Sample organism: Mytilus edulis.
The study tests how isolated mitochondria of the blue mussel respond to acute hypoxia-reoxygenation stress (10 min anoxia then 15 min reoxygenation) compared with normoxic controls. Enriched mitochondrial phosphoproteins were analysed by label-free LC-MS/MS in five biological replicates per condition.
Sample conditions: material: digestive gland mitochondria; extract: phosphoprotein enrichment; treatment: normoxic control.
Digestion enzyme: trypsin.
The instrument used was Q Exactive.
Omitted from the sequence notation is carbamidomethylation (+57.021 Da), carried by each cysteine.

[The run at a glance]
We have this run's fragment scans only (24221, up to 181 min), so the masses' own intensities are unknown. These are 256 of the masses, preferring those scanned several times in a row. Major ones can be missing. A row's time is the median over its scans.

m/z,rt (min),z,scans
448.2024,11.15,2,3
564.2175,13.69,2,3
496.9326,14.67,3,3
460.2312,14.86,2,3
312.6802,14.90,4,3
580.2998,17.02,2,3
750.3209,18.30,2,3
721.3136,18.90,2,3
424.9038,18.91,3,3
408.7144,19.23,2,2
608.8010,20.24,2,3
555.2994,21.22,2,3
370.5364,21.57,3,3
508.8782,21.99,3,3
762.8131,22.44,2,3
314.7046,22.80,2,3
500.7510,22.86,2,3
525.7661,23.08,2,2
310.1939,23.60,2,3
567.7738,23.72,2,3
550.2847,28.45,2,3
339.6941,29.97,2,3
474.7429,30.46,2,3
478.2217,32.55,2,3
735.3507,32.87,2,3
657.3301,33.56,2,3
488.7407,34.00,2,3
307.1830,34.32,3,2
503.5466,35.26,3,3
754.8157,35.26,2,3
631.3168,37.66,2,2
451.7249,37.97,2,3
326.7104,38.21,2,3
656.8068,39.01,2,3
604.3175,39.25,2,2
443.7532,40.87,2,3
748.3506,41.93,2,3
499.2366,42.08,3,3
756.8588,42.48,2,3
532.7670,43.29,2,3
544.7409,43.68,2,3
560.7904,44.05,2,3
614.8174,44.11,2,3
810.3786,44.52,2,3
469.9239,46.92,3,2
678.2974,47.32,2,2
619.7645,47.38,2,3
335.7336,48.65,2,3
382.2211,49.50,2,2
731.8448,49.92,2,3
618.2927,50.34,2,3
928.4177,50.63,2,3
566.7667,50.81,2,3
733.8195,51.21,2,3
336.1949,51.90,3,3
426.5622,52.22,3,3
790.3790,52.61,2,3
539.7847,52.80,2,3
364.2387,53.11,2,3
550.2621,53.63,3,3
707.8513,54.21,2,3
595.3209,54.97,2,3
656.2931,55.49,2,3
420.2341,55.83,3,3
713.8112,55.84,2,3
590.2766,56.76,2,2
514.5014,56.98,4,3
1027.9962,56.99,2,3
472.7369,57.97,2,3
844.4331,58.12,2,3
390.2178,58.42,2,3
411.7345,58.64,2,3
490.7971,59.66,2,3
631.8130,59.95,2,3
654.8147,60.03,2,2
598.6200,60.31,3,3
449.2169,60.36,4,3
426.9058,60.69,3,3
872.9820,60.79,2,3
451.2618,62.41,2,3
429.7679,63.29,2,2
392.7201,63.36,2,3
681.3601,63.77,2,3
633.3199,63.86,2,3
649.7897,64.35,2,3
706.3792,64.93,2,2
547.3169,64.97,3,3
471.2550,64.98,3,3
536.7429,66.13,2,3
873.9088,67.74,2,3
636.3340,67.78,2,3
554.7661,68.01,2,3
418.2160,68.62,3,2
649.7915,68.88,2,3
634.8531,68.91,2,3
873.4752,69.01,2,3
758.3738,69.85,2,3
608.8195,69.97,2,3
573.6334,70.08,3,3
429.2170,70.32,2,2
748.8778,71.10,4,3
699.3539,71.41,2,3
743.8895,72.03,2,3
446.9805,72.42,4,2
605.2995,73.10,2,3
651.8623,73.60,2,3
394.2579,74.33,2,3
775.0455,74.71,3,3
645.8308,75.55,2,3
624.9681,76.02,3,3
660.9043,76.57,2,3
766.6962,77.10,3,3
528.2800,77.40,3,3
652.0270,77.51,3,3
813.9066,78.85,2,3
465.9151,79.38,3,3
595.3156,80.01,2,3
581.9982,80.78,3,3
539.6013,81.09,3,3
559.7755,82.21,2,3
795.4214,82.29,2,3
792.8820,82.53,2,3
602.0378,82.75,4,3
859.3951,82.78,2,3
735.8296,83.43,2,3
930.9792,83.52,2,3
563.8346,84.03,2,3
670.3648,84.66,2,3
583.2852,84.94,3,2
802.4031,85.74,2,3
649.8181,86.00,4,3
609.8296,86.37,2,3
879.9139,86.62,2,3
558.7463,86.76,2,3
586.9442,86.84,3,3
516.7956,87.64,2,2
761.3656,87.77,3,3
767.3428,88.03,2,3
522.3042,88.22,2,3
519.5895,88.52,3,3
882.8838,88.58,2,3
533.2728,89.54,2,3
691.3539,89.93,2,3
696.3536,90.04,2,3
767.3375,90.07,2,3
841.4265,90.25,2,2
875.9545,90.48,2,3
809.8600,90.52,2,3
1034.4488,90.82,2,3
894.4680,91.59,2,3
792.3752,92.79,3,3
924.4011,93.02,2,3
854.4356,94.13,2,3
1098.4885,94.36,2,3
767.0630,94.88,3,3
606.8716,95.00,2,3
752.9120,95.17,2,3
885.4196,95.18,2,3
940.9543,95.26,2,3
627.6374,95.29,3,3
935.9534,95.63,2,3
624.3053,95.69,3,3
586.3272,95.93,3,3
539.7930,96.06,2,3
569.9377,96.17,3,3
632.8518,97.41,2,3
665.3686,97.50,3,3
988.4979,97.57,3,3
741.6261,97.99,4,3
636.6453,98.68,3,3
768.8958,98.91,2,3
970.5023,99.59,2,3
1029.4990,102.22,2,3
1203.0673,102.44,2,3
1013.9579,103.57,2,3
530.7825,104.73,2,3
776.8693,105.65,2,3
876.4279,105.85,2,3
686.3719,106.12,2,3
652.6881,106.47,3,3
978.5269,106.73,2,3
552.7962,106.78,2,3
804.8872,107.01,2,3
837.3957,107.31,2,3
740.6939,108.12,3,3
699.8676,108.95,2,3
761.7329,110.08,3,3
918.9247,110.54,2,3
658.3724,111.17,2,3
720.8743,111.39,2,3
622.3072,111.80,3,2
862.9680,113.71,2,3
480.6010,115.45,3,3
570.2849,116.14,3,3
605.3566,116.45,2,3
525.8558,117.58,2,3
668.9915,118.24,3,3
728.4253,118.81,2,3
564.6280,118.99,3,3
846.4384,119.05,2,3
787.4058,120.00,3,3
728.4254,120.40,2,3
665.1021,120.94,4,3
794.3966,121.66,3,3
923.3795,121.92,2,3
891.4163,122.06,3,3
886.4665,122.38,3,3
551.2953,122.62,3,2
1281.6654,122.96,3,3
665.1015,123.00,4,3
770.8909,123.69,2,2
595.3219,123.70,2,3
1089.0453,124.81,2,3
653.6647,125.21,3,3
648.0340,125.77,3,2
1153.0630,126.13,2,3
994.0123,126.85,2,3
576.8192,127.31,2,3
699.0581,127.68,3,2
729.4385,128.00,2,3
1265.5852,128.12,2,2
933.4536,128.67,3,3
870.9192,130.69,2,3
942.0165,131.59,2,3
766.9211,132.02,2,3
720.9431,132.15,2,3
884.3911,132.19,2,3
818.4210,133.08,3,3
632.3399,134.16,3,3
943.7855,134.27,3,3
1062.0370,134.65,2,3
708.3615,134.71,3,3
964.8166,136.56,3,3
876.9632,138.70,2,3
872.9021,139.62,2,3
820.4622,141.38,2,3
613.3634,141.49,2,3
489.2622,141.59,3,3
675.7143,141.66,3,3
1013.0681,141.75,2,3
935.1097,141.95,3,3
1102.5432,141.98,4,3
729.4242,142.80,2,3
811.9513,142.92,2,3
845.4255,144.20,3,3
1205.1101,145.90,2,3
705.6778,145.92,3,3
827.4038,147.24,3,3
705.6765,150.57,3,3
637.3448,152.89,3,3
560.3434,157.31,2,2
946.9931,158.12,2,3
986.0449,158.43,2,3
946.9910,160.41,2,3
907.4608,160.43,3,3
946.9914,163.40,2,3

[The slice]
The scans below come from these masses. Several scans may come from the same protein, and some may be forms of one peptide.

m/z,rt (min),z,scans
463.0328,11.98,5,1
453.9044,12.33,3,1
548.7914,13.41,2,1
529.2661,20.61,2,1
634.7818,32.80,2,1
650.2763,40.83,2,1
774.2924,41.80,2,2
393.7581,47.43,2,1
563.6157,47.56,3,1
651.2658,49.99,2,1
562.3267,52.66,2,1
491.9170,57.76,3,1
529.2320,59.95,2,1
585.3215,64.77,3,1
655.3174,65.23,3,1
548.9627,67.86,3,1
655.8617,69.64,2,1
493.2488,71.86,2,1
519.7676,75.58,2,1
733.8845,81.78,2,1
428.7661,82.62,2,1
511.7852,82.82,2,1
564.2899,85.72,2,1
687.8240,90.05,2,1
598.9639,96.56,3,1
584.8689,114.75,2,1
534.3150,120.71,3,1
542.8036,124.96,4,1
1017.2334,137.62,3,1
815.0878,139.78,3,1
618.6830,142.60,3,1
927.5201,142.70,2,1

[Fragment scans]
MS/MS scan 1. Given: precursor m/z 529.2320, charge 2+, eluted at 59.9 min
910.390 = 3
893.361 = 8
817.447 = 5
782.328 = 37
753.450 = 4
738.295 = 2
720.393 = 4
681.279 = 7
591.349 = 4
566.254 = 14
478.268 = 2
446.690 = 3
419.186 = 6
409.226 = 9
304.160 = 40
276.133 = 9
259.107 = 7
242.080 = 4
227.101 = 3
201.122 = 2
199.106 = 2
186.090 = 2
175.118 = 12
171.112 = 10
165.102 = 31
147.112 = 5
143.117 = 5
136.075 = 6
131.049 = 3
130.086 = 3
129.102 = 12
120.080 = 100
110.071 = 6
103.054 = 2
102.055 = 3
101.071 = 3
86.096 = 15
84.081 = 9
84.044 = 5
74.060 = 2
Ranked matches:
- FQTDFDER, probability 99%
Source protein: SCRIB (MEDL_5101, A0A8S3Q6B9)
Assigned peaks:
* 74.060 = imm(T)
* 84.044 = imm(E-H2O)
* 101.071 = imm(Q)
* 102.055 = imm(E)
* 120.080 = imm(F)
* 175.118 = y_1
* 259.107 = b_2-NH3
* 276.133 = b_2
* 304.160 = y_2
* 419.186 = y_3
* 446.690 = y_7-H2O++
* 566.254 = y_4
* 681.279 = y_5
* 782.328 = y_6
* 893.361 = y_7-NH3
* 910.390 = y_7

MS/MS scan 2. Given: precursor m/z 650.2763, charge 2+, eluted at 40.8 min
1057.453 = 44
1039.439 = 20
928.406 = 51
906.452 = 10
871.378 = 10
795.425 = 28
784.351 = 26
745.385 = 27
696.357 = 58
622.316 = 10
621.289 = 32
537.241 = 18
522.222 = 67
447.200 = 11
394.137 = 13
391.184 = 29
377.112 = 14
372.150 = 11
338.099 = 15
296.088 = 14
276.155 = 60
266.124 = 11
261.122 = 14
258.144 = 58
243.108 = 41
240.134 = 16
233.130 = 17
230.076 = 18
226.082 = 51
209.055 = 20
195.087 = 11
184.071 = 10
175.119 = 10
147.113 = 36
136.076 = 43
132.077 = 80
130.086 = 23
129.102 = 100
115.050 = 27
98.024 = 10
Ranked matches:
- NQEGSYVMDEK, probability 99%
Source protein: Uncharacterized protein (MEDL_55294, A0A8S3UKD8)
Assigned peaks:
* 129.102 = y_1-H2O
* 130.086 = y_1-NH3
* 136.076 = imm(Y)
* 147.113 = y_1
* 226.082 = b_2-NH3
* 243.108 = b_2
* 258.144 = y_2-H2O
* 276.155 = y_2
* 372.150 = b_3
* 391.184 = y_3
* 522.222 = y_4
* 621.289 = y_5
* 784.351 = y_6
* 871.378 = y_7
* 928.406 = y_8
* 1039.439 = y_9-H2O
* 1057.453 = y_9

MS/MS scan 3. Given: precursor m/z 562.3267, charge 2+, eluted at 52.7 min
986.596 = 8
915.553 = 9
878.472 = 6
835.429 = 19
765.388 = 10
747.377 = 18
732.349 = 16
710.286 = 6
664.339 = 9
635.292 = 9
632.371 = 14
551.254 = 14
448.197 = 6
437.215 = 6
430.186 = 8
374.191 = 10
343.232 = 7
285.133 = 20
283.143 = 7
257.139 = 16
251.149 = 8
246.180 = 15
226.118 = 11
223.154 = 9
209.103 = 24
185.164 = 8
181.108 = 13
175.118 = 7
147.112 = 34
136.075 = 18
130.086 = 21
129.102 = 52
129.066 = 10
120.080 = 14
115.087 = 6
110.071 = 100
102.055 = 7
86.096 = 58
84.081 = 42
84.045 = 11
Ranked matches:
- HAIDNITIVK, probability 99%
Source protein: SCRIB (MEDL_5101, A0A8S3Q6B9)
Assigned peaks:
* 84.081 = imm(K-NH3)
* 86.096 = imm(L/I)
* 110.071 = imm(H)
* 129.102 = y_1-H2O
* 130.086 = y_1-NH3
* 147.112 = y_1
* 181.108 = a_2
* 209.103 = b_2
* 246.180 = y_2
* 374.191 = b_7-H2O++
* 437.215 = b_4
* 551.254 = b_5
* 664.339 = b_6
* 747.377 = b_7-H2O
* 765.388 = b_7
* 878.472 = b_8
* 915.553 = y_8
* 986.596 = y_9

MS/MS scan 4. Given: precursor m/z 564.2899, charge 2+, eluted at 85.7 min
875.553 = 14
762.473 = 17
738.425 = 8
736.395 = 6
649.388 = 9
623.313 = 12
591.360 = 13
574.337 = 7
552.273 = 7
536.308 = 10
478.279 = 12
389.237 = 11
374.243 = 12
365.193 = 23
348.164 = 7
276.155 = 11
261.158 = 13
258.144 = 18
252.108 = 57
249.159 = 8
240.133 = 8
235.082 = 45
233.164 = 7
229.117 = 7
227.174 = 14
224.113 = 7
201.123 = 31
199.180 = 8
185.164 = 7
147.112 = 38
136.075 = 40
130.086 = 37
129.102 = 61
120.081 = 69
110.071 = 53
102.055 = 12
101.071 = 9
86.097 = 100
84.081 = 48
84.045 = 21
Ranked matches:
- DIYLAGSFNK, probability 99%
Source protein: 5'-AMP-activated protein kinase subunit beta-1 (MEDL_69227, A0A8S3VSW5)
Assigned peaks:
* 84.081 = imm(K-NH3)
* 86.097 = imm(L/I)
* 120.081 = imm(F)
* 129.102 = y_1-H2O
* 130.086 = y_1-NH3
* 136.075 = imm(Y)
* 147.112 = y_1
* 201.123 = a_2
* 229.117 = b_2
* 261.158 = y_2
* 552.273 = y_5
* 623.313 = y_6
* 736.395 = y_7
Probable second peptide in the scan: NHILLFLEK, 2+, precursor 563.83. Ions: b_2 252.108, y_2 276.155, b_3 365.193, y_3 389.237, y_4 536.308, b_5 591.360, y_5 649.388, b_6 738.425, y_6 762.473, y_7 875.553

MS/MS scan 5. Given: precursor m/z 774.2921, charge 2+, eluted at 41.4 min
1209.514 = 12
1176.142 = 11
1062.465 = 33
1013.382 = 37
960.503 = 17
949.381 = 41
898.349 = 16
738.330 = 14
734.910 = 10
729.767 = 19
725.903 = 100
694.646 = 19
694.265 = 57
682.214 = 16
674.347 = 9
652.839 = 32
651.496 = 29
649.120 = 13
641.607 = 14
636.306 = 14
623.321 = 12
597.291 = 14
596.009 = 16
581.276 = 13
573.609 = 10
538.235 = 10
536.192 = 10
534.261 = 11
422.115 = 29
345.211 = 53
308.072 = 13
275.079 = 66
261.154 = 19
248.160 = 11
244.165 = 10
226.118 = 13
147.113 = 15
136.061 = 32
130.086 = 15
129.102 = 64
Ranked matches:
- NCM[Oxidation]LDCGM[Oxidation]CLNK, probability 99%
Source protein: Uncharacterized protein (MEDL_55294, A0A8S3UKD8)
Assigned peaks:
* 129.102 = y_1-H2O
* 130.086 = y_1-NH3
* 147.113 = y_1
* 261.154 = y_2
* 275.079 = b_2
* 422.115 = b_3
* 534.261 = y_4
* 738.330 = y_6
* 898.349 = y_7
* 949.381 = y_8-CH4SO
* 1013.382 = y_8
* 1062.465 = y_9-CH4SO

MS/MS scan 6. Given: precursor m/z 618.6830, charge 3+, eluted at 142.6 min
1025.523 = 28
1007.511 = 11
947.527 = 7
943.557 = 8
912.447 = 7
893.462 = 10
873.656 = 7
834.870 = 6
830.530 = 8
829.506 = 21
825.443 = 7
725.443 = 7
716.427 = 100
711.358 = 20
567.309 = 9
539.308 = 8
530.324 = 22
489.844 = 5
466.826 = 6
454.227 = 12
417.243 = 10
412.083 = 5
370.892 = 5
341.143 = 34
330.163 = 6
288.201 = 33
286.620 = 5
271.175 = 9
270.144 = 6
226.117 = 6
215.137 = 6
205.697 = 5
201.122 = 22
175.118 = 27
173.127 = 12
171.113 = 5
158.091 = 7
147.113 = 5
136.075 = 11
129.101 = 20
Ranked matches:
- LPQDIGSLSNLVSLELR, probability 99%
Source protein: SCRIB (MEDL_5101, A0A8S3Q6B9)
Assigned peaks:
* 158.091 = y_1-NH3
* 171.113 = IG internal
* 173.127 = SL-CO internal
* 175.118 = y_1
* 201.122 = SL internal
* 226.117 = PQ internal
* 271.175 = y_2-NH3
* 288.201 = y_2
* 330.163 = SLE internal
* 341.143 = PQD internal
* 417.243 = y_3
* 454.227 = b_4
* 530.324 = y_4
* 567.309 = b_5
* 711.358 = b_7
* 716.427 = y_6
* 829.506 = y_7
* 893.462 = b_9-H2O
* 943.557 = y_8
* 1007.511 = b_10-H2O
* 1025.523 = b_10

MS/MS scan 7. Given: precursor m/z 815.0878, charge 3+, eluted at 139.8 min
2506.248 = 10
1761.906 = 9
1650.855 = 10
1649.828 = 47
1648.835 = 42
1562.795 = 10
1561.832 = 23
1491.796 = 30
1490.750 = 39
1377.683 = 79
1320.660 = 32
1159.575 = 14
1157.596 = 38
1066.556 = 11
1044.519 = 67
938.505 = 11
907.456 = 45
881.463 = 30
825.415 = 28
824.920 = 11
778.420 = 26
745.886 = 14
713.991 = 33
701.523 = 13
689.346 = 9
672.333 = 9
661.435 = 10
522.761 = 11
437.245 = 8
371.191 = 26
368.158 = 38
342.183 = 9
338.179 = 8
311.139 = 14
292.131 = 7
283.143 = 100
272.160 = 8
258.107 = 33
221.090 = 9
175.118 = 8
Ranked matches: none found

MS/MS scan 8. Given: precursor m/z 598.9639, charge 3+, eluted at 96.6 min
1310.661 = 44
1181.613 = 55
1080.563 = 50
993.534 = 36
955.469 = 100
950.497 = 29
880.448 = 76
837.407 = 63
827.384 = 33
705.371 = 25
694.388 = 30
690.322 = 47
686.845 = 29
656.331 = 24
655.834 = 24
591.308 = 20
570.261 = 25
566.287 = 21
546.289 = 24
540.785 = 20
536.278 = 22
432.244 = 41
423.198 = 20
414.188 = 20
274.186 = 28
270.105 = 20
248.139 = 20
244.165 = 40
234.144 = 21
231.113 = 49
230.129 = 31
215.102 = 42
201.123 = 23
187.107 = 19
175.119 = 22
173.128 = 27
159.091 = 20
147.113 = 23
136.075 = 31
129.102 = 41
Ranked matches:
- QFFGLDHIYQNPTSK, probability 99%
Source protein: Heparan-alpha-glucosaminide N-acetyltransferase (MEDL_5165, A0A8S3Q2K3)
Assigned peaks:
* 129.102 = y_1-H2O
* 136.075 = imm(Y)
* 147.113 = y_1
* 234.144 = y_2
* 248.139 = a_2
* 423.198 = b_3
* 432.244 = y_4
* 546.289 = y_5
* 656.331 = y_6-H2O
* 686.845 = y_12++
* 690.322 = b_6-H2O
* 827.384 = b_7-H2O
* 837.407 = y_7
* 950.497 = y_8
Probable second peptide in the scan: VDATVETSLGEKYEVR, 3+, precursor 599.31. Ions: y_1 175.119, b_2 215.102, y_2 274.186, y_5 694.388, y_7 880.448, y_8 993.534, y_9 1080.563, y_10 1181.613, y_11 1310.661

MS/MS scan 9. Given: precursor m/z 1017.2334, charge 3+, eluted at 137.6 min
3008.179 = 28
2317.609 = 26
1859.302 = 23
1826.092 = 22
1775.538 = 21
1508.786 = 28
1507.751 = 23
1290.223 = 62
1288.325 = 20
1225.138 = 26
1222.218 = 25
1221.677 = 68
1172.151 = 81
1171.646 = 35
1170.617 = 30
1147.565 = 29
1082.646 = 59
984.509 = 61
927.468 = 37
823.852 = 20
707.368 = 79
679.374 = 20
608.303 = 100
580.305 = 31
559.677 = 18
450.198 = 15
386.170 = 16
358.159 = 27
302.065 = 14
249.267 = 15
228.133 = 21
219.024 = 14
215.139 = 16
Ranked matches:
- LEDLHVLDVSGN[Deamidated]RLEYLPITVANLNLK, probability 45%
- LEDLHVLDVSGNRLEYLPITVANLNLK with an M+1 precursor, probability 15%
Source protein: SCRIB (MEDL_5101, A0A8S3Q6B9), if the peptide is right
Assigned peaks for the leading candidate:
* 215.139 = a_2
* 228.133 = NL internal
* 358.159 = b_3
* 580.305 = a_5
* 608.303 = b_5
* 679.374 = a_6
* 707.368 = b_6
* 984.509 = b_17++
* 1082.646 = y_10
* 1172.151 = y_21++
* 1221.677 = y_22++
* 1225.138 = b_22++
* 1290.223 = y_23++

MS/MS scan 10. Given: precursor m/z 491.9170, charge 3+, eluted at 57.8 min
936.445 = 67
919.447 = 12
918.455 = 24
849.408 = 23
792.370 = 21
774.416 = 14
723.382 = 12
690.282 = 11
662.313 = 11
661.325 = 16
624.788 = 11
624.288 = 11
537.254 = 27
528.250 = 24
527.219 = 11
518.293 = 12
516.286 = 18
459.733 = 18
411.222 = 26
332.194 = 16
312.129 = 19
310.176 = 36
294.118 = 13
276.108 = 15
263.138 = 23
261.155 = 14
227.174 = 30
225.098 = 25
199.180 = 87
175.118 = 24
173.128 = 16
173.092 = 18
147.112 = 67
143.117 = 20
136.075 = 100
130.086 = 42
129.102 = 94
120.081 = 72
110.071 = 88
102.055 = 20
Ranked matches:
- LLSSHSGAYFTYK, probability 99%
Source protein: Uncharacterized protein (MEDL_55294, A0A8S3UKD8)
Assigned peaks:
* 110.071 = imm(H)
* 120.081 = imm(F)
* 129.102 = y_1-H2O
* 130.086 = y_1-NH3
* 136.075 = imm(Y)
* 147.112 = y_1
* 199.180 = a_2
* 225.098 = SH internal
* 227.174 = b_2
* 294.118 = SSH-H2O internal
* 310.176 = y_2
* 312.129 = SSH internal
* 411.222 = y_3
* 528.250 = y_9-H2O++
* 537.254 = y_9++
* 624.288 = y_11++
* 624.788 = y_11++ M+1
* 849.408 = y_7
* 936.445 = y_8

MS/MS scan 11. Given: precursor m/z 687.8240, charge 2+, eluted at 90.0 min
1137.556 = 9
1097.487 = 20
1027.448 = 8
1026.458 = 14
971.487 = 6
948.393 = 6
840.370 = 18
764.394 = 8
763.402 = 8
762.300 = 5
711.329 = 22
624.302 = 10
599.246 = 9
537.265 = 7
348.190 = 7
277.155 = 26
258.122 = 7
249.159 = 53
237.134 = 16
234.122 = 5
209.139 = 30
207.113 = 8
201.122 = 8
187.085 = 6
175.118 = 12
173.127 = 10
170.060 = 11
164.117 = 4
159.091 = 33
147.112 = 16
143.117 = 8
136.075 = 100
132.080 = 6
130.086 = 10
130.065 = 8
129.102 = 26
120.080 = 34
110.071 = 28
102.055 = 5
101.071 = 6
Ranked matches:
- LYAWESSFQDK with an M+1 precursor, probability 99%
Source protein: ABC-type glutathione-S-conjugate transporter (MEDL_3617, A0A8S3PYI9)
Assigned peaks:
* 101.071 = imm(Q)
* 102.055 = imm(E)
* 120.080 = imm(F)
* 129.102 = y_1-H2O
* 130.086 = y_1-NH3
* 136.075 = imm(Y)
* 147.112 = y_1
* 159.091 = imm(W)
* 249.159 = a_2
* 258.122 = AW internal
* 277.155 = b_2
* 348.190 = b_3
* 537.265 = y_4
* 624.302 = y_5
* 711.329 = y_6
* 840.370 = y_7
* 1026.458 = y_8
* 1097.487 = y_9

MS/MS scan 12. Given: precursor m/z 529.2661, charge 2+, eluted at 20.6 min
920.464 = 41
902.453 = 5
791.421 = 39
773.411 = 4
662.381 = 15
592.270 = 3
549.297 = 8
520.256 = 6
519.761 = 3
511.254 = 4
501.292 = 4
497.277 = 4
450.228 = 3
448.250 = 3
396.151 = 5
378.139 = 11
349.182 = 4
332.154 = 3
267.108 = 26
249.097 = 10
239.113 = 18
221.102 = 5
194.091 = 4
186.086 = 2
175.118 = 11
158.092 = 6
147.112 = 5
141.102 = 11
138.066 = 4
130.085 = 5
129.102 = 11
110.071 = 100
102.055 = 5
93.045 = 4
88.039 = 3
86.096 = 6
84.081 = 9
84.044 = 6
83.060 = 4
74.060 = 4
Ranked matches:
- HEELTVSSR, probability 99%
Source protein: SCRIB (MEDL_5101, A0A8S3Q6B9)
Assigned peaks:
* 74.060 = imm(T)
* 84.044 = imm(E-H2O)
* 86.096 = imm(L/I)
* 102.055 = imm(E)
* 110.071 = imm(H)
* 158.092 = y_1-NH3
* 175.118 = y_1
* 239.113 = a_2
* 249.097 = b_2-H2O
* 267.108 = b_2
* 332.154 = y_3-NH3
* 349.182 = y_3
* 378.139 = b_3-H2O
* 396.151 = b_3
* 448.250 = y_4
* 520.256 = prec-H2O++
* 549.297 = y_5
* 592.270 = b_5-H2O
* 662.381 = y_6
* 773.411 = y_7-H2O
* 791.421 = y_7
* 902.453 = y_8-H2O
* 920.464 = y_8

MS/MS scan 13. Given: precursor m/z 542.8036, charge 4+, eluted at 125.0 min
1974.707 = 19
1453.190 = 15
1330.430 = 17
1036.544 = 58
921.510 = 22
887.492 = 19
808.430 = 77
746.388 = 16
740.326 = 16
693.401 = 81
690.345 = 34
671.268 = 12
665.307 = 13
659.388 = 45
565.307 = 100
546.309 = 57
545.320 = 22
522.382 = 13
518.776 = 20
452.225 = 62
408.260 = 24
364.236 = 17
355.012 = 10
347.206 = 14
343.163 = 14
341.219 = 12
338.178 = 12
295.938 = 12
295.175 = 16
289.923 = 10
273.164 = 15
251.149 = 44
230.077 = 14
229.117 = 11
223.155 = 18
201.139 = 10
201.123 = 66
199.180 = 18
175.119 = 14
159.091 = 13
Ranked matches: unidentified

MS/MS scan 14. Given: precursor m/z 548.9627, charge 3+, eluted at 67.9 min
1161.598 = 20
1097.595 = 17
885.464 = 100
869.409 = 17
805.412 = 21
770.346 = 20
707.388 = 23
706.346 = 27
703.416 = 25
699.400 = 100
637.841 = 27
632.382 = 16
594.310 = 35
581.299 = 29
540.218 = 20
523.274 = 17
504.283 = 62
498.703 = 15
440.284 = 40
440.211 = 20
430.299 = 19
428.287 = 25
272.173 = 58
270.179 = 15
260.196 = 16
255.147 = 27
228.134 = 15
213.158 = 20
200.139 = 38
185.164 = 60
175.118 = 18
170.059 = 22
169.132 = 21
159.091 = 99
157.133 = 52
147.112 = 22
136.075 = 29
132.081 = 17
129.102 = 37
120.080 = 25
Ranked matches:
- ALWLSENQAKPM[Oxidation]LK, probability 99%
Source protein: SCRIB (MEDL_5101, A0A8S3Q6B9)
Assigned peaks:
* 129.102 = y_1-H2O
* 147.112 = y_1
* 157.133 = a_2
* 159.091 = imm(W)
* 260.196 = y_2
* 440.284 = y_4-CH4SO
* 504.283 = y_4
* 581.299 = y_10++
* 632.382 = y_5
* 637.841 = y_11++
* 703.416 = y_6
* 1097.595 = y_10-CH4SO
* 1161.598 = y_10

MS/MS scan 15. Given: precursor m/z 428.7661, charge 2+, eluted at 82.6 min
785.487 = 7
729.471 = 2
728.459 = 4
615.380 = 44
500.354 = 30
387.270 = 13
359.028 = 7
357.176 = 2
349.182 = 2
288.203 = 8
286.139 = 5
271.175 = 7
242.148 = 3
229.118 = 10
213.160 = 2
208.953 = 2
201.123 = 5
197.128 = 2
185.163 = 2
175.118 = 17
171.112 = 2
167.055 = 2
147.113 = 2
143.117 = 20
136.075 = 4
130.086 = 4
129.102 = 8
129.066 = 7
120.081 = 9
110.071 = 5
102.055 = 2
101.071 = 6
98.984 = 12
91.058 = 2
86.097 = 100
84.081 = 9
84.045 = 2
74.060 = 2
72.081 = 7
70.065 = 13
Ranked matches:
- AGLDLVIR, probability 99%
Source protein: ABC-type glutathione-S-conjugate transporter (MEDL_3617, A0A8S3PYI9)
Assigned peaks:
* 72.081 = imm(V)
* 86.097 = imm(L/I)
* 101.071 = a_2
* 129.066 = b_2
* 143.117 = GL-CO internal
* 171.112 = GL internal
* 175.118 = y_1
* 185.163 = LV-CO internal
* 201.123 = LD-CO internal
* 213.160 = LV internal
* 229.118 = LD internal
* 242.148 = b_3
* 271.175 = y_2-NH3
* 286.139 = GLD internal
* 288.203 = y_2
* 357.176 = b_4
* 387.270 = y_3
* 500.354 = y_4
* 615.380 = y_5
* 728.459 = y_6
* 785.487 = y_7

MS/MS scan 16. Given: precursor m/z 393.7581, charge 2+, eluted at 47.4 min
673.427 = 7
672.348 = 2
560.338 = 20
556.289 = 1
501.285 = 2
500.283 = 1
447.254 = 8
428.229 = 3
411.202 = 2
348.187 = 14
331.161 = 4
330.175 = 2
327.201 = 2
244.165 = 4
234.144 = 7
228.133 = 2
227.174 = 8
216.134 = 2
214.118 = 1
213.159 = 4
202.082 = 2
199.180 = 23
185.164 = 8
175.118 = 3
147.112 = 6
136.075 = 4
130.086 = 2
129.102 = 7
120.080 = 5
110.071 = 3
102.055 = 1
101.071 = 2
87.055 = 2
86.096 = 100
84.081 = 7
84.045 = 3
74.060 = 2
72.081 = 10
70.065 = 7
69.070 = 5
Ranked matches:
- ILLVNSK, probability 95%
Source protein: SCRIB (MEDL_5101, A0A8S3Q6B9)
Assigned peaks:
* 72.081 = imm(V)
* 84.081 = imm(K-NH3)
* 86.096 = imm(L/I)
* 87.055 = imm(N)
* 129.102 = y_1-H2O
* 130.086 = y_1-NH3
* 147.112 = y_1
* 185.164 = LV-CO internal
* 199.180 = a_2
* 202.082 = NS internal
* 213.159 = LV internal
* 214.118 = VN internal
* 216.134 = y_2-H2O
* 227.174 = b_2
* 234.144 = y_2
* 327.201 = LVN internal
* 330.175 = y_3-H2O
* 331.161 = y_3-NH3
* 348.187 = y_3
* 447.254 = y_4
* 560.338 = y_5
* 673.427 = y_6

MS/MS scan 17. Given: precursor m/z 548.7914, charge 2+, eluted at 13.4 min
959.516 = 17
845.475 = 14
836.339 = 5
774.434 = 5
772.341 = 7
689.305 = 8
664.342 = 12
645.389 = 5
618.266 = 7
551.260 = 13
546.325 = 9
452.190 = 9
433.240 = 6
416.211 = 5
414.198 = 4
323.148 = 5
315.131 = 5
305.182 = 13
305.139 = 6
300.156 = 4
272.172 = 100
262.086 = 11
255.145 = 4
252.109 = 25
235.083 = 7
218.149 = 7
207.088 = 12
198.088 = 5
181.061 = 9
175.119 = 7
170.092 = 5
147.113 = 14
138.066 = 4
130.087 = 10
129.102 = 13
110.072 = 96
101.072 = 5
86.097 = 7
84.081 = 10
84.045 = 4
Ranked matches:
- HNAEVLQSAK, probability 99%
Source protein: AMPH (MEDL_17398, A0A8S3R7Y7)
Assigned peaks:
* 84.045 = imm(E-H2O)
* 84.081 = imm(K-NH3)
* 86.097 = imm(L/I)
* 101.072 = imm(Q)
* 110.072 = imm(H)
* 129.102 = y_1-H2O
* 130.087 = y_1-NH3
* 147.113 = y_1
* 218.149 = y_2
* 235.083 = b_2-NH3
* 252.109 = b_2
* 300.156 = AEV internal
* 305.139 = b_3-H2O
* 305.182 = y_3
* 315.131 = NAE internal
* 323.148 = b_3
* 414.198 = NAEV internal
* 416.211 = y_4-NH3
* 433.240 = y_4
* 452.190 = b_4
* 546.325 = y_5
* 551.260 = b_5
* 645.389 = y_6
* 664.342 = b_6
* 774.434 = y_7
* 845.475 = y_8
* 959.516 = y_9

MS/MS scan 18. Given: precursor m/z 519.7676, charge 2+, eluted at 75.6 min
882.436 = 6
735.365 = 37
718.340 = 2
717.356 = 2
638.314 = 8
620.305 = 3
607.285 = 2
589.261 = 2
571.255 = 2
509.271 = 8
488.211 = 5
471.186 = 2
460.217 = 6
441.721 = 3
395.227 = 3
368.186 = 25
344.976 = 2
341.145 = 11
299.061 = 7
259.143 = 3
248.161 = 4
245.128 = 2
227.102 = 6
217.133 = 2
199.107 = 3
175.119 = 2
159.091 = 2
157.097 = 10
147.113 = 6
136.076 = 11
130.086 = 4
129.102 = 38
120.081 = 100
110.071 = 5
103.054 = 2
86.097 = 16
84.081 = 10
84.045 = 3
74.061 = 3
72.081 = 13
Ranked matches:
- GVFPENFTK, probability 99%
Source protein: AMPH (MEDL_17398, A0A8S3R7Y7)
Assigned peaks:
* 72.081 = imm(V)
* 74.061 = imm(T)
* 84.045 = imm(E-H2O)
* 84.081 = imm(K-NH3)
* 120.081 = imm(F)
* 129.102 = a_2
* 130.086 = y_1-NH3
* 147.113 = y_1
* 157.097 = b_2
* 199.107 = PE-CO internal
* 217.133 = FP-CO internal
* 227.102 = PE internal
* 245.128 = FP internal
* 248.161 = y_2
* 341.145 = PEN internal
* 368.186 = y_6++
* 395.227 = y_3
* 441.721 = y_7++
* 488.211 = FPEN internal
* 509.271 = y_4
* 589.261 = PENFT internal
* 620.305 = y_5-H2O
* 638.314 = y_5
* 717.356 = y_6-H2O
* 718.340 = y_6-NH3
* 735.365 = y_6
* 882.436 = y_7

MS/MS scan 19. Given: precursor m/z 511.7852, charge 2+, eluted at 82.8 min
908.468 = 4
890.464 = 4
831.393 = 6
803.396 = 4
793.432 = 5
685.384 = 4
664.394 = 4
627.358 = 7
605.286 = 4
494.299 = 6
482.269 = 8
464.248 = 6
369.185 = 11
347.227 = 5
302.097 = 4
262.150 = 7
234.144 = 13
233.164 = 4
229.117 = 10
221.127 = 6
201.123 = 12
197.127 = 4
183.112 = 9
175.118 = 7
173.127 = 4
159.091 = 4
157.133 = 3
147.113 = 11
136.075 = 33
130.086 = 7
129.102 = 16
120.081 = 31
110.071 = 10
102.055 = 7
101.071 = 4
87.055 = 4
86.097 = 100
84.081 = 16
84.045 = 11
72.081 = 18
Ranked matches:
- LDEGIFISK with an M+1 precursor, probability 99%
Source protein: SCRIB (MEDL_5101, A0A8S3Q6B9)
Assigned peaks:
* 84.045 = imm(E-H2O)
* 84.081 = imm(K-NH3)
* 86.097 = imm(L/I)
* 102.055 = imm(E)
* 120.081 = imm(F)
* 129.102 = y_1-H2O
* 130.086 = y_1-NH3
* 147.113 = y_1
* 201.123 = a_2
* 229.117 = b_2
* 234.144 = y_2
* 302.097 = DEG internal
* 347.227 = y_3
* 494.299 = y_4
* 664.394 = y_6
* 793.432 = y_7
* 890.464 = y_8-H2O
* 908.468 = y_8

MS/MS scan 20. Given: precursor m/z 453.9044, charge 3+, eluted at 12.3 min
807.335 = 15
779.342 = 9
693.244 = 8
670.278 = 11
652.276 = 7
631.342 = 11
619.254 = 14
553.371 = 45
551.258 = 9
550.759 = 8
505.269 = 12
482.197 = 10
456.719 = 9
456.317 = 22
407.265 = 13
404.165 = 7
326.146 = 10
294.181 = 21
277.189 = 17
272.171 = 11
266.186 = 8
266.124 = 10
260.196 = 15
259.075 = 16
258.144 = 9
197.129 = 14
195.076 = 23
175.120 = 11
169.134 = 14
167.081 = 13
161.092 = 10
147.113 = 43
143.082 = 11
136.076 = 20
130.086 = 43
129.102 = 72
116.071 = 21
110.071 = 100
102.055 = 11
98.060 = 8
Ranked matches:
- STHQSEHPPVIK, probability 99%
Source protein: SCRIB (MEDL_5101, A0A8S3Q6B9)
Assigned peaks:
* 102.055 = imm(E)
* 110.071 = imm(H)
* 129.102 = y_1-H2O
* 130.086 = y_1-NH3
* 147.113 = y_1
* 161.092 = a_2
* 169.134 = PV-CO internal
* 197.129 = PV internal
* 260.196 = y_2
* 266.124 = HQ internal
* 277.189 = y_5++
* 294.181 = PPV internal
* 326.146 = b_3
* 407.265 = PPVI internal
* 456.317 = y_4
* 482.197 = HQSE internal
* 550.759 = b_10++
* 551.258 = b_10++ M+1
* 553.371 = y_5
* 670.278 = b_6
* 779.342 = a_7
* 807.335 = b_7

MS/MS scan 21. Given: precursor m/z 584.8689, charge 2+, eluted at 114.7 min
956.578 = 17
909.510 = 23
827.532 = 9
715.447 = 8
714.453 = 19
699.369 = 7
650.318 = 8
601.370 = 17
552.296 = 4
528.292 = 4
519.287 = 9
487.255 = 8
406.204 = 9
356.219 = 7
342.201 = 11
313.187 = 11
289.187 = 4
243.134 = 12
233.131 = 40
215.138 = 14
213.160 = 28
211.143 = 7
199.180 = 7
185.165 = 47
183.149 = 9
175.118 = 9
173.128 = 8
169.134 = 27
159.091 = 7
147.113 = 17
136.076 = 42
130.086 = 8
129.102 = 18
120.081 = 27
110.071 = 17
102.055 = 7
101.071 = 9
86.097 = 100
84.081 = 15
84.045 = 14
Ranked matches:
- VLEILAQIAAK, probability 99%
Source protein: SCRIB (MEDL_5101, A0A8S3Q6B9)
Assigned peaks:
* 84.045 = imm(E-H2O)
* 84.081 = imm(K-NH3)
* 86.097 = imm(L/I)
* 101.071 = imm(Q)
* 102.055 = imm(E)
* 129.102 = y_1-H2O
* 130.086 = y_1-NH3
* 147.113 = y_1
* 185.165 = a_2
* 213.160 = b_2
* 215.138 = LE-CO internal
* 243.134 = LE internal
* 289.187 = y_3
* 313.187 = LAQ internal
* 342.201 = b_3
* 356.219 = LEI internal
* 601.370 = y_6
* 714.453 = y_7
* 827.532 = y_8
* 956.578 = y_9

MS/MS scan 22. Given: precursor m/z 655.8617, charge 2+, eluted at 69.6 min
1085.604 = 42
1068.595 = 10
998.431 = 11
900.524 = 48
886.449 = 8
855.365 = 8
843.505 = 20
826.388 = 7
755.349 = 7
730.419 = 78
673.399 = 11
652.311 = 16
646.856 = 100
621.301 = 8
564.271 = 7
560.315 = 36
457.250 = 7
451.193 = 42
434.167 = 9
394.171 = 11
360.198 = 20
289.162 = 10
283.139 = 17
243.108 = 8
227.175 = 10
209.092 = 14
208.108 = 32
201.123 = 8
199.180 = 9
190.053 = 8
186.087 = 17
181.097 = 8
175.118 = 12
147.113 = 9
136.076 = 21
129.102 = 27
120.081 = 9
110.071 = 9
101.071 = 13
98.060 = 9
Ranked matches:
- QPGQGLGISIAGGR, probability 99%
Source protein: SCRIB (MEDL_5101, A0A8S3Q6B9)
Assigned peaks:
* 101.071 = a_1
* 175.118 = y_1
* 186.087 = GQ internal
* 201.123 = IS internal
* 208.108 = b_2-H2O
* 209.092 = b_2-NH3
* 243.108 = GQG internal
* 283.139 = b_3
* 289.162 = y_3
* 360.198 = y_4
* 394.171 = b_4-NH3
* 451.193 = b_5-NH3
* 560.315 = y_6
* 564.271 = b_6-NH3
* 621.301 = b_7-NH3
* 646.856 = prec-H2O++
* 673.399 = y_7
* 730.419 = y_8
* 843.505 = y_9
* 900.524 = y_10
* 1085.604 = y_12

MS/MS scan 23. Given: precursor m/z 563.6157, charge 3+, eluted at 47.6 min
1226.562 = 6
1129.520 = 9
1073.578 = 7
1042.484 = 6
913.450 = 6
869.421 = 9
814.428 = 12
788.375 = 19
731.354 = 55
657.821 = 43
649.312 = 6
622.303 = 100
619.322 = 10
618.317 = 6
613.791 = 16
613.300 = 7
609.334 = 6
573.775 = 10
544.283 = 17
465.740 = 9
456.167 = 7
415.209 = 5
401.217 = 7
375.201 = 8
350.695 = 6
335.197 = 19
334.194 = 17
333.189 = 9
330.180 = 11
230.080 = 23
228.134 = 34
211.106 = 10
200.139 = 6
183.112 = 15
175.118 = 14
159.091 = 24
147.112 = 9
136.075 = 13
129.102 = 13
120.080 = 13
Ranked matches:
- LNFAPSETERPASNR, probability 99%
Source protein: IRS-type PTB domain-containing protein (MEDL_20994, A0A8S3RFC9)
Assigned peaks:
* 120.080 = imm(F)
* 175.118 = y_1
* 200.139 = a_2
* 211.106 = b_2-NH3
* 228.134 = b_2
* 350.695 = y_6++
* 375.201 = b_3
* 465.740 = y_8++
* 544.283 = y_5
* 573.775 = y_10++
* 613.300 = b_6-NH3
* 613.791 = y_11-NH3++
* 622.303 = y_11++
* 649.312 = y_12-NH3++
* 657.821 = y_12++
* 731.354 = y_13++
* 788.375 = y_14++
* 913.450 = y_8-NH3
* 1042.484 = y_9-NH3
* 1129.520 = y_10-NH3
* 1226.562 = y_11-NH3

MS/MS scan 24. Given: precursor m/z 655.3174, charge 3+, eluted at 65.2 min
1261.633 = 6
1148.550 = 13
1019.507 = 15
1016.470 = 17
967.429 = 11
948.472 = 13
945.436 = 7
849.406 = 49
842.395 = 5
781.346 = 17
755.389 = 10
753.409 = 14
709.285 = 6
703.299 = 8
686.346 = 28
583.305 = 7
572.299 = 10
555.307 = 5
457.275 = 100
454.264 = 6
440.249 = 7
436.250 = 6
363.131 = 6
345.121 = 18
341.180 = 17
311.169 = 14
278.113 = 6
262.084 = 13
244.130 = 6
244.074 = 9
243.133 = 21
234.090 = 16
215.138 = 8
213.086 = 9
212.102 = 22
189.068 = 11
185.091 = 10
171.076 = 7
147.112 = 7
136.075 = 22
Ranked matches:
- CTTPDKLEAVYNDPNVK, probability 99%
Source protein: IolG (MEDL_61643, A0A8S3V0P9)
Assigned peaks:
* 136.075 = imm(Y)
* 147.112 = y_1
* 185.091 = PD-CO internal
* 212.102 = PN internal
* 213.086 = PD internal
* 215.138 = LE-CO internal
* 234.090 = a_2
* 243.133 = LE internal
* 244.074 = b_2-H2O
* 262.084 = b_2
* 278.113 = YN internal
* 311.169 = PNV internal
* 341.180 = PDK internal
* 345.121 = b_3-H2O
* 363.131 = b_3
* 440.249 = y_4-NH3
* 454.264 = PDKL internal
* 457.275 = y_4
* 572.299 = y_5
* 583.305 = PDKLE internal
* 686.346 = y_6
* 703.299 = b_6
* 849.406 = y_7
* 945.436 = b_8
* 948.472 = y_8
* 1016.470 = b_9
* 1019.507 = y_9
* 1148.550 = y_10
* 1261.633 = y_11

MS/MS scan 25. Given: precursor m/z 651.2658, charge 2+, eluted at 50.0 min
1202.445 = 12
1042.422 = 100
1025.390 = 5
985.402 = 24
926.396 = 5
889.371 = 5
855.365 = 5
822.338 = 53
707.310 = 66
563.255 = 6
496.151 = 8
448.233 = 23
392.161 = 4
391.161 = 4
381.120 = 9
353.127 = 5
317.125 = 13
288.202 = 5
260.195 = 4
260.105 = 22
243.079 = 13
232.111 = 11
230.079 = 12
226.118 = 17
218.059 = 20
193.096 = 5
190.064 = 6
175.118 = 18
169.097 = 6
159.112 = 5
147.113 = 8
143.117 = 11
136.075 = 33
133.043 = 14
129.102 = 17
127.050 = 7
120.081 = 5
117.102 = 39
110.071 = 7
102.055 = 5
Ranked matches:
- VCGYDGSDCIR, probability 99%
Source protein: Uncharacterized protein (MEDL_55294, A0A8S3UKD8)
Assigned peaks:
* 133.043 = imm(C(cam))
* 136.075 = imm(Y)
* 175.118 = y_1
* 190.064 = CG-CO internal
* 218.059 = CG internal
* 232.111 = a_2
* 260.105 = b_2
* 288.202 = y_2
* 317.125 = b_3
* 381.120 = CGY internal
* 448.233 = y_3
* 496.151 = CGYD internal
* 563.255 = y_4
* 707.310 = y_6
* 822.338 = y_7
* 985.402 = y_8
* 1025.390 = y_9-NH3
* 1042.422 = y_9
* 1202.445 = y_10

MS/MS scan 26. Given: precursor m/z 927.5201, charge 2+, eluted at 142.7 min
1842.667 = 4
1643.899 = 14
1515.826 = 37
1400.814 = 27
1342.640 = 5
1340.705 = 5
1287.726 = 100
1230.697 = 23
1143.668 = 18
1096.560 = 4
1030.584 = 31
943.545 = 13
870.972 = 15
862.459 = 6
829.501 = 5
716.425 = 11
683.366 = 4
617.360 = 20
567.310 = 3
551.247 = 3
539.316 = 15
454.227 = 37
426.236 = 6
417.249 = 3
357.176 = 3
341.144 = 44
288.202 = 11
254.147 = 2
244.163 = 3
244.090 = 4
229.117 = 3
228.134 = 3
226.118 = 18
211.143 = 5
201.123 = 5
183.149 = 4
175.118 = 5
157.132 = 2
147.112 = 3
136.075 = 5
The same neutral mass as scan 6, at another charge and at about the same time. Shared peaks include that scan's b_4, b_5, y_1, y_2, y_3, y_6, y_7 and y_8.
Ranked matches:
- LPQDIGSLSNLVSLELR, probability 99%
Source protein: SCRIB (MEDL_5101, A0A8S3Q6B9)
Assigned peaks:
* 175.118 = y_1
* 183.149 = a_2
* 201.123 = SL internal
* 211.143 = b_2
* 226.118 = PQ internal
* 228.134 = NL internal
* 229.117 = DI internal
* 244.090 = QD internal
* 288.202 = y_2
* 341.144 = PQD internal
* 357.176 = QDI internal
* 417.249 = y_3
* 426.236 = a_4
* 454.227 = b_4
* 539.316 = a_5
* 567.310 = b_5
* 617.360 = y_5
* 716.425 = y_6
* 829.501 = y_7
* 862.459 = y_16-NH3++
* 870.972 = y_16++
* 943.545 = y_8
* 1030.584 = y_9
* 1143.668 = y_10
* 1230.697 = y_11
* 1287.726 = y_12
* 1400.814 = y_13
* 1515.826 = y_14
* 1643.899 = y_15

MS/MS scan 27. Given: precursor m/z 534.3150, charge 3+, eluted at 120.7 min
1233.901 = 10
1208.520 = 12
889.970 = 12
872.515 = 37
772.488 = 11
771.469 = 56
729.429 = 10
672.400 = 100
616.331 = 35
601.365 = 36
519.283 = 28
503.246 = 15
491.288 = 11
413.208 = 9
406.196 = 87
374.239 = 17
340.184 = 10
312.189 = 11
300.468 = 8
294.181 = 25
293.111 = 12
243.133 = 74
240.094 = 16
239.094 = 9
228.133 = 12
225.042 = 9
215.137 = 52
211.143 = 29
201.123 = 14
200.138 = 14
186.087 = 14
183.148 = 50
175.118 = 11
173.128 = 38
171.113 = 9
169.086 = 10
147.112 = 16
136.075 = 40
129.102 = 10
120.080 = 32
Ranked matches:
- LEYLPITVANLNLK, probability 99%
Source protein: SCRIB (MEDL_5101, A0A8S3Q6B9)
Assigned peaks:
* 129.102 = y_1-H2O
* 136.075 = imm(Y)
* 147.112 = y_1
* 171.113 = VA internal
* 173.128 = TV-CO internal
* 183.148 = LP-CO internal
* 186.087 = AN internal
* 200.138 = NL-CO internal
* 201.123 = TV internal
* 211.143 = LP internal
* 215.137 = a_2
* 228.133 = NL internal
* 243.133 = b_2
* 293.111 = EY internal
* 294.181 = PIT-H2O internal
* 312.189 = PIT internal
* 374.239 = y_3
* 406.196 = b_3
* 491.288 = a_4
* 503.246 = EYLP internal
* 519.283 = b_4
* 601.365 = y_5
* 616.331 = b_5
* 672.400 = y_6
* 771.469 = y_7
* 872.515 = y_8

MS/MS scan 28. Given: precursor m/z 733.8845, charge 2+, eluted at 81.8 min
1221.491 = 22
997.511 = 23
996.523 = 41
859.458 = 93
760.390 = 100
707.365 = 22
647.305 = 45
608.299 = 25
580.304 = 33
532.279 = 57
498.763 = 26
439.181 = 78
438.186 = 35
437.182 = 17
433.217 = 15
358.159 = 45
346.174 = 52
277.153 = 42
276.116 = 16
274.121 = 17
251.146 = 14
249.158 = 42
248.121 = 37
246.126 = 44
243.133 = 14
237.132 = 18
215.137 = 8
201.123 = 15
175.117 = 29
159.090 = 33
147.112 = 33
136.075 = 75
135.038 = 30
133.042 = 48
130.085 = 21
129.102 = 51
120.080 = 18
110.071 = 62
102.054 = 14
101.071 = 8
Ranked matches:
- LEDLHVLDVSGNR, probability 99%
Source protein: SCRIB (MEDL_5101, A0A8S3Q6B9)
Assigned peaks:
* 102.054 = imm(E)
* 110.071 = imm(H)
* 175.117 = y_1
* 215.137 = a_2
* 237.132 = HV internal
* 243.133 = b_2
* 358.159 = b_3
* 433.217 = y_4
* 498.763 = y_9++
* 532.279 = y_5
* 580.304 = a_5
* 608.299 = b_5
* 647.305 = y_6
* 707.365 = b_6
* 760.390 = y_7
* 859.458 = y_8
* 996.523 = y_9

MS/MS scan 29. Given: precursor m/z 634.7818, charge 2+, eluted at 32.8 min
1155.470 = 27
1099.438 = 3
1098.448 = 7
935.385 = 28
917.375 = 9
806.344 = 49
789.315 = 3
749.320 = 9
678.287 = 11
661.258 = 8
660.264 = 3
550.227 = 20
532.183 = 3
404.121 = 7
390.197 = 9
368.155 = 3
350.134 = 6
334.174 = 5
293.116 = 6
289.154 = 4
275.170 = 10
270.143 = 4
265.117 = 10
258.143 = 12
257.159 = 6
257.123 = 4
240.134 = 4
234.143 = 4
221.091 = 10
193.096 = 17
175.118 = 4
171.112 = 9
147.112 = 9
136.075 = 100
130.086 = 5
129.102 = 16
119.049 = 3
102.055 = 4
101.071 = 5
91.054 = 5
Ranked matches:
- IGYEGAQCDQK, probability 99%
Source protein: a variant or close relative of Uncharacterized protein (MEDL_55294, A0A8S3UKD8)
Assigned peaks:
* 101.071 = imm(Q)
* 102.055 = imm(E)
* 129.102 = y_1-H2O
* 130.086 = y_1-NH3
* 136.075 = imm(Y)
* 147.112 = y_1
* 171.112 = b_2
* 193.096 = GY-CO internal
* 221.091 = GY internal
* 257.123 = GAQ internal
* 257.159 = y_2-H2O
* 258.143 = y_2-NH3
* 275.170 = y_2
* 334.174 = b_3
* 350.134 = GYE internal
* 390.197 = y_3
* 404.121 = QCD internal
* 532.183 = QCDQ internal
* 550.227 = y_4
* 661.258 = y_5-NH3
* 678.287 = y_5
* 749.320 = y_6
* 789.315 = y_7-NH3
* 806.344 = y_7
* 917.375 = y_8-H2O
* 935.385 = y_8
* 1098.448 = y_9
* 1155.470 = y_10

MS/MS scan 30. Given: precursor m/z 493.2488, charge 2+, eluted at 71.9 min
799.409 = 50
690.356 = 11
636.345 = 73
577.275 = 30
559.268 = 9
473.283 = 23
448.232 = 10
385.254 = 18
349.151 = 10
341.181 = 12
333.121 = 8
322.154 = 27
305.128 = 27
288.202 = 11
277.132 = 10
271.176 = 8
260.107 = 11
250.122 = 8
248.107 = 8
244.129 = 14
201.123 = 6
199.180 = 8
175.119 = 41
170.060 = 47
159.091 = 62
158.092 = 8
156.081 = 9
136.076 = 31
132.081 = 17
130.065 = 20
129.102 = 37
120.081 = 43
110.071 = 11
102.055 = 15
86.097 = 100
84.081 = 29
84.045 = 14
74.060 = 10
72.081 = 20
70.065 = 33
Ranked matches:
- WYYNALR, probability 99%
Source protein: IRS-type PTB domain-containing protein (MEDL_20994, A0A8S3RFC9)
Assigned peaks:
* 86.097 = imm(L/I)
* 136.076 = imm(Y)
* 158.092 = y_1-NH3
* 159.091 = imm(W)
* 175.119 = y_1
* 271.176 = y_2-NH3
* 288.202 = y_2
* 322.154 = a_2
* 349.151 = YNA internal
* 473.283 = y_4
* 636.345 = y_5
* 799.409 = y_6

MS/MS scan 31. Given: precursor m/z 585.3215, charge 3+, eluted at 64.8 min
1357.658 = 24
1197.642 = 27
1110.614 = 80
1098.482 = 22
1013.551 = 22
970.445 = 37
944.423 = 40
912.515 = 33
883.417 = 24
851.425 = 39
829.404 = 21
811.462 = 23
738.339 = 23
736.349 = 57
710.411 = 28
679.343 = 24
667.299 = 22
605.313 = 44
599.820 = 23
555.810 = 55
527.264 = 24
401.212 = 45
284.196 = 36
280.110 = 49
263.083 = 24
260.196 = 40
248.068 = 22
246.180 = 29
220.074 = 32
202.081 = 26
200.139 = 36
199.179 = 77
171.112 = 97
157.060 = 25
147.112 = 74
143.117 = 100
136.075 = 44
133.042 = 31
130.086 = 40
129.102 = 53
Ranked matches:
- AVLICSPTTTHEAIIK, probability 99%
Source protein: IolG (MEDL_61643, A0A8S3V0P9)
Assigned peaks:
* 129.102 = y_1-H2O
* 130.086 = y_1-NH3
* 133.042 = imm(C(cam))
* 143.117 = a_2
* 147.112 = y_1
* 171.112 = b_2
* 220.074 = CS-CO internal
* 248.068 = CS internal
* 260.196 = y_2
* 284.196 = b_3
* 555.810 = y_10++
* 667.299 = PTTTHE internal
* 679.343 = y_12++
* 710.411 = y_6
* 811.462 = y_7
* 912.515 = y_8
* 1013.551 = y_9
* 1110.614 = y_10
* 1197.642 = y_11
* 1357.658 = y_12

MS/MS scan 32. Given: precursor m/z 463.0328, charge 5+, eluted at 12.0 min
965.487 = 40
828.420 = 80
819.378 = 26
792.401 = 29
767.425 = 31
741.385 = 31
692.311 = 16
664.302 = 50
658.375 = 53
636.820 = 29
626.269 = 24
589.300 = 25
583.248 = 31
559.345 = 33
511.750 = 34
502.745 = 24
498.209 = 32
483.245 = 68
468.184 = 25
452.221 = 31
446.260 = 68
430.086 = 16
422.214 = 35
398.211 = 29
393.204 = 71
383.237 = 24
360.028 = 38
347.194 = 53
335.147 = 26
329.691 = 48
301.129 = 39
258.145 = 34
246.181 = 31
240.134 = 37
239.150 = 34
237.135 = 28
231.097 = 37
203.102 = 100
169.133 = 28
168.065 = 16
Ranked matches:
- TEQKPVHSDQPVHSEQTHVK, probability 90%
Source protein: SCRIB (MEDL_5101, A0A8S3Q6B9)
Assigned peaks:
* 203.102 = a_2
* 231.097 = b_2
* 246.181 = y_2
* 383.237 = y_3
* 468.184 = HSDQ internal
* 483.245 = y_8++
* 502.745 = b_9-H2O++
* 511.750 = b_9++
* 636.820 = y_11-NH3++
* 664.302 = PVHSDQ internal
* 741.385 = y_6
* 828.420 = y_7
* 965.487 = y_8

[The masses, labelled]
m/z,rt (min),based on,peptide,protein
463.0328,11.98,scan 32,TEQKPVHSDQPVHSEQTHVK,SCRIB (A0A8S3Q6B9)
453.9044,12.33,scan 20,STHQSEHPPVIK,SCRIB (A0A8S3Q6B9)
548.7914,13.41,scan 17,HNAEVLQSAK,AMPH (A0A8S3R7Y7)
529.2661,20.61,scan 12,HEELTVSSR,SCRIB (A0A8S3Q6B9)
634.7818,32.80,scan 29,IGYEGAQCDQK,a variant or close relative of Uncharacterized protein (A0A8S3UKD8)
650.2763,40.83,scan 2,NQEGSYVMDEK,Uncharacterized protein (A0A8S3UKD8)
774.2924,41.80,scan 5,NCM[Oxidation]LDCGM[Oxidation]CLNK,Uncharacterized protein (A0A8S3UKD8)
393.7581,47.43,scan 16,ILLVNSK,SCRIB (A0A8S3Q6B9)
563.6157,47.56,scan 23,LNFAPSETERPASNR,IRS-type PTB domain-containing protein (A0A8S3RFC9)
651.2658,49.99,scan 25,VCGYDGSDCIR,Uncharacterized protein (A0A8S3UKD8)
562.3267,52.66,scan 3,HAIDNITIVK,SCRIB (A0A8S3Q6B9)
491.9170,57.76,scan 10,LLSSHSGAYFTYK,Uncharacterized protein (A0A8S3UKD8)
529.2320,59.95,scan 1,FQTDFDER,SCRIB (A0A8S3Q6B9)
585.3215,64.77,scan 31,AVLICSPTTTHEAIIK,IolG (A0A8S3V0P9)
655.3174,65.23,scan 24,CTTPDKLEAVYNDPNVK,IolG (A0A8S3V0P9)
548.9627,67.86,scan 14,ALWLSENQAKPM[Oxidation]LK,SCRIB (A0A8S3Q6B9)
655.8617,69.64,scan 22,QPGQGLGISIAGGR,SCRIB (A0A8S3Q6B9)
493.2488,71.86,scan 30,WYYNALR,IRS-type PTB domain-containing protein (A0A8S3RFC9)
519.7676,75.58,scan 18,GVFPENFTK,AMPH (A0A8S3R7Y7)
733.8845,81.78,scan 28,LEDLHVLDVSGNR,SCRIB (A0A8S3Q6B9)
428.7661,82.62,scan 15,AGLDLVIR,ABC-type glutathione-S-conjugate transporter (A0A8S3PYI9)
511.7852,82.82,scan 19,LDEGIFISK with an M+1 precursor,SCRIB (A0A8S3Q6B9)
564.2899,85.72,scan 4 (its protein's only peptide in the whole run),DIYLAGSFNK,5'-AMP-activated protein kinase subunit beta-1 (A0A8S3VSW5) (rests on one peptide)
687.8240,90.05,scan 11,LYAWESSFQDK with an M+1 precursor,ABC-type glutathione-S-conjugate transporter (A0A8S3PYI9)
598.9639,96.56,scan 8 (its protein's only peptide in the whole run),QFFGLDHIYQNPTSK,Heparan-alpha-glucosaminide N-acetyltransferase (A0A8S3Q2K3) (rests on one peptide)
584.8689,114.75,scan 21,VLEILAQIAAK,SCRIB (A0A8S3Q6B9)
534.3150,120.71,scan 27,LEYLPITVANLNLK,SCRIB (A0A8S3Q6B9)
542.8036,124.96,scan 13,unlabelled,-
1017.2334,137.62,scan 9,LEDLHVLDVSGN[Deamidated]RLEYLPITVANLNLK (only a guess),"SCRIB (A0A8S3Q6B9), if the peptide is right"
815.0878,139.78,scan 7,unlabelled,-
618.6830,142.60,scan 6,LPQDIGSLSNLVSLELR,SCRIB (A0A8S3Q6B9)
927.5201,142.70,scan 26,LPQDIGSLSNLVSLELR,SCRIB (A0A8S3Q6B9)

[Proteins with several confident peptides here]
- Scans 1, 3, 6, 12, 14, 16, 19, 20, 21, 22, 26, 27, 28 and 32: 13 peptides of SCRIB (MEDL_5101, A0A8S3Q6B9). These scans cover residues 68-84, 282-330, 462-473, 612-622, 654-667, 1020-1029, 1078-1084, 1149-1157, 1328-1347 and 1359-1367 of its 1751 residues. Scan 9 may belong here too.
- Scans 2, 5, 10, 25 and 29: 5 peptides of Uncharacterized protein (MEDL_55294, A0A8S3UKD8) or of its close relatives.
- Scans 11 and 15: 2 peptides of ABC-type glutathione-S-conjugate transporter (MEDL_3617, A0A8S3PYI9). These scans cover residues 166-176 and 952-959 of its 1181 residues.
- Scans 17 and 18: 2 peptides of AMPH (MEDL_17398, A0A8S3R7Y7). These scans cover residues 79-88 and 529-537 of its 539 residues.
- Scans 23 and 30: 2 peptides of IRS-type PTB domain-containing protein (MEDL_20994, A0A8S3RFC9). These scans cover residues 136-142 and 168-182 of its 475 residues.
- Scans 24 and 31: 2 peptides of IolG (MEDL_61643, A0A8S3V0P9). These scans cover residues 32-64 of its 406 residues.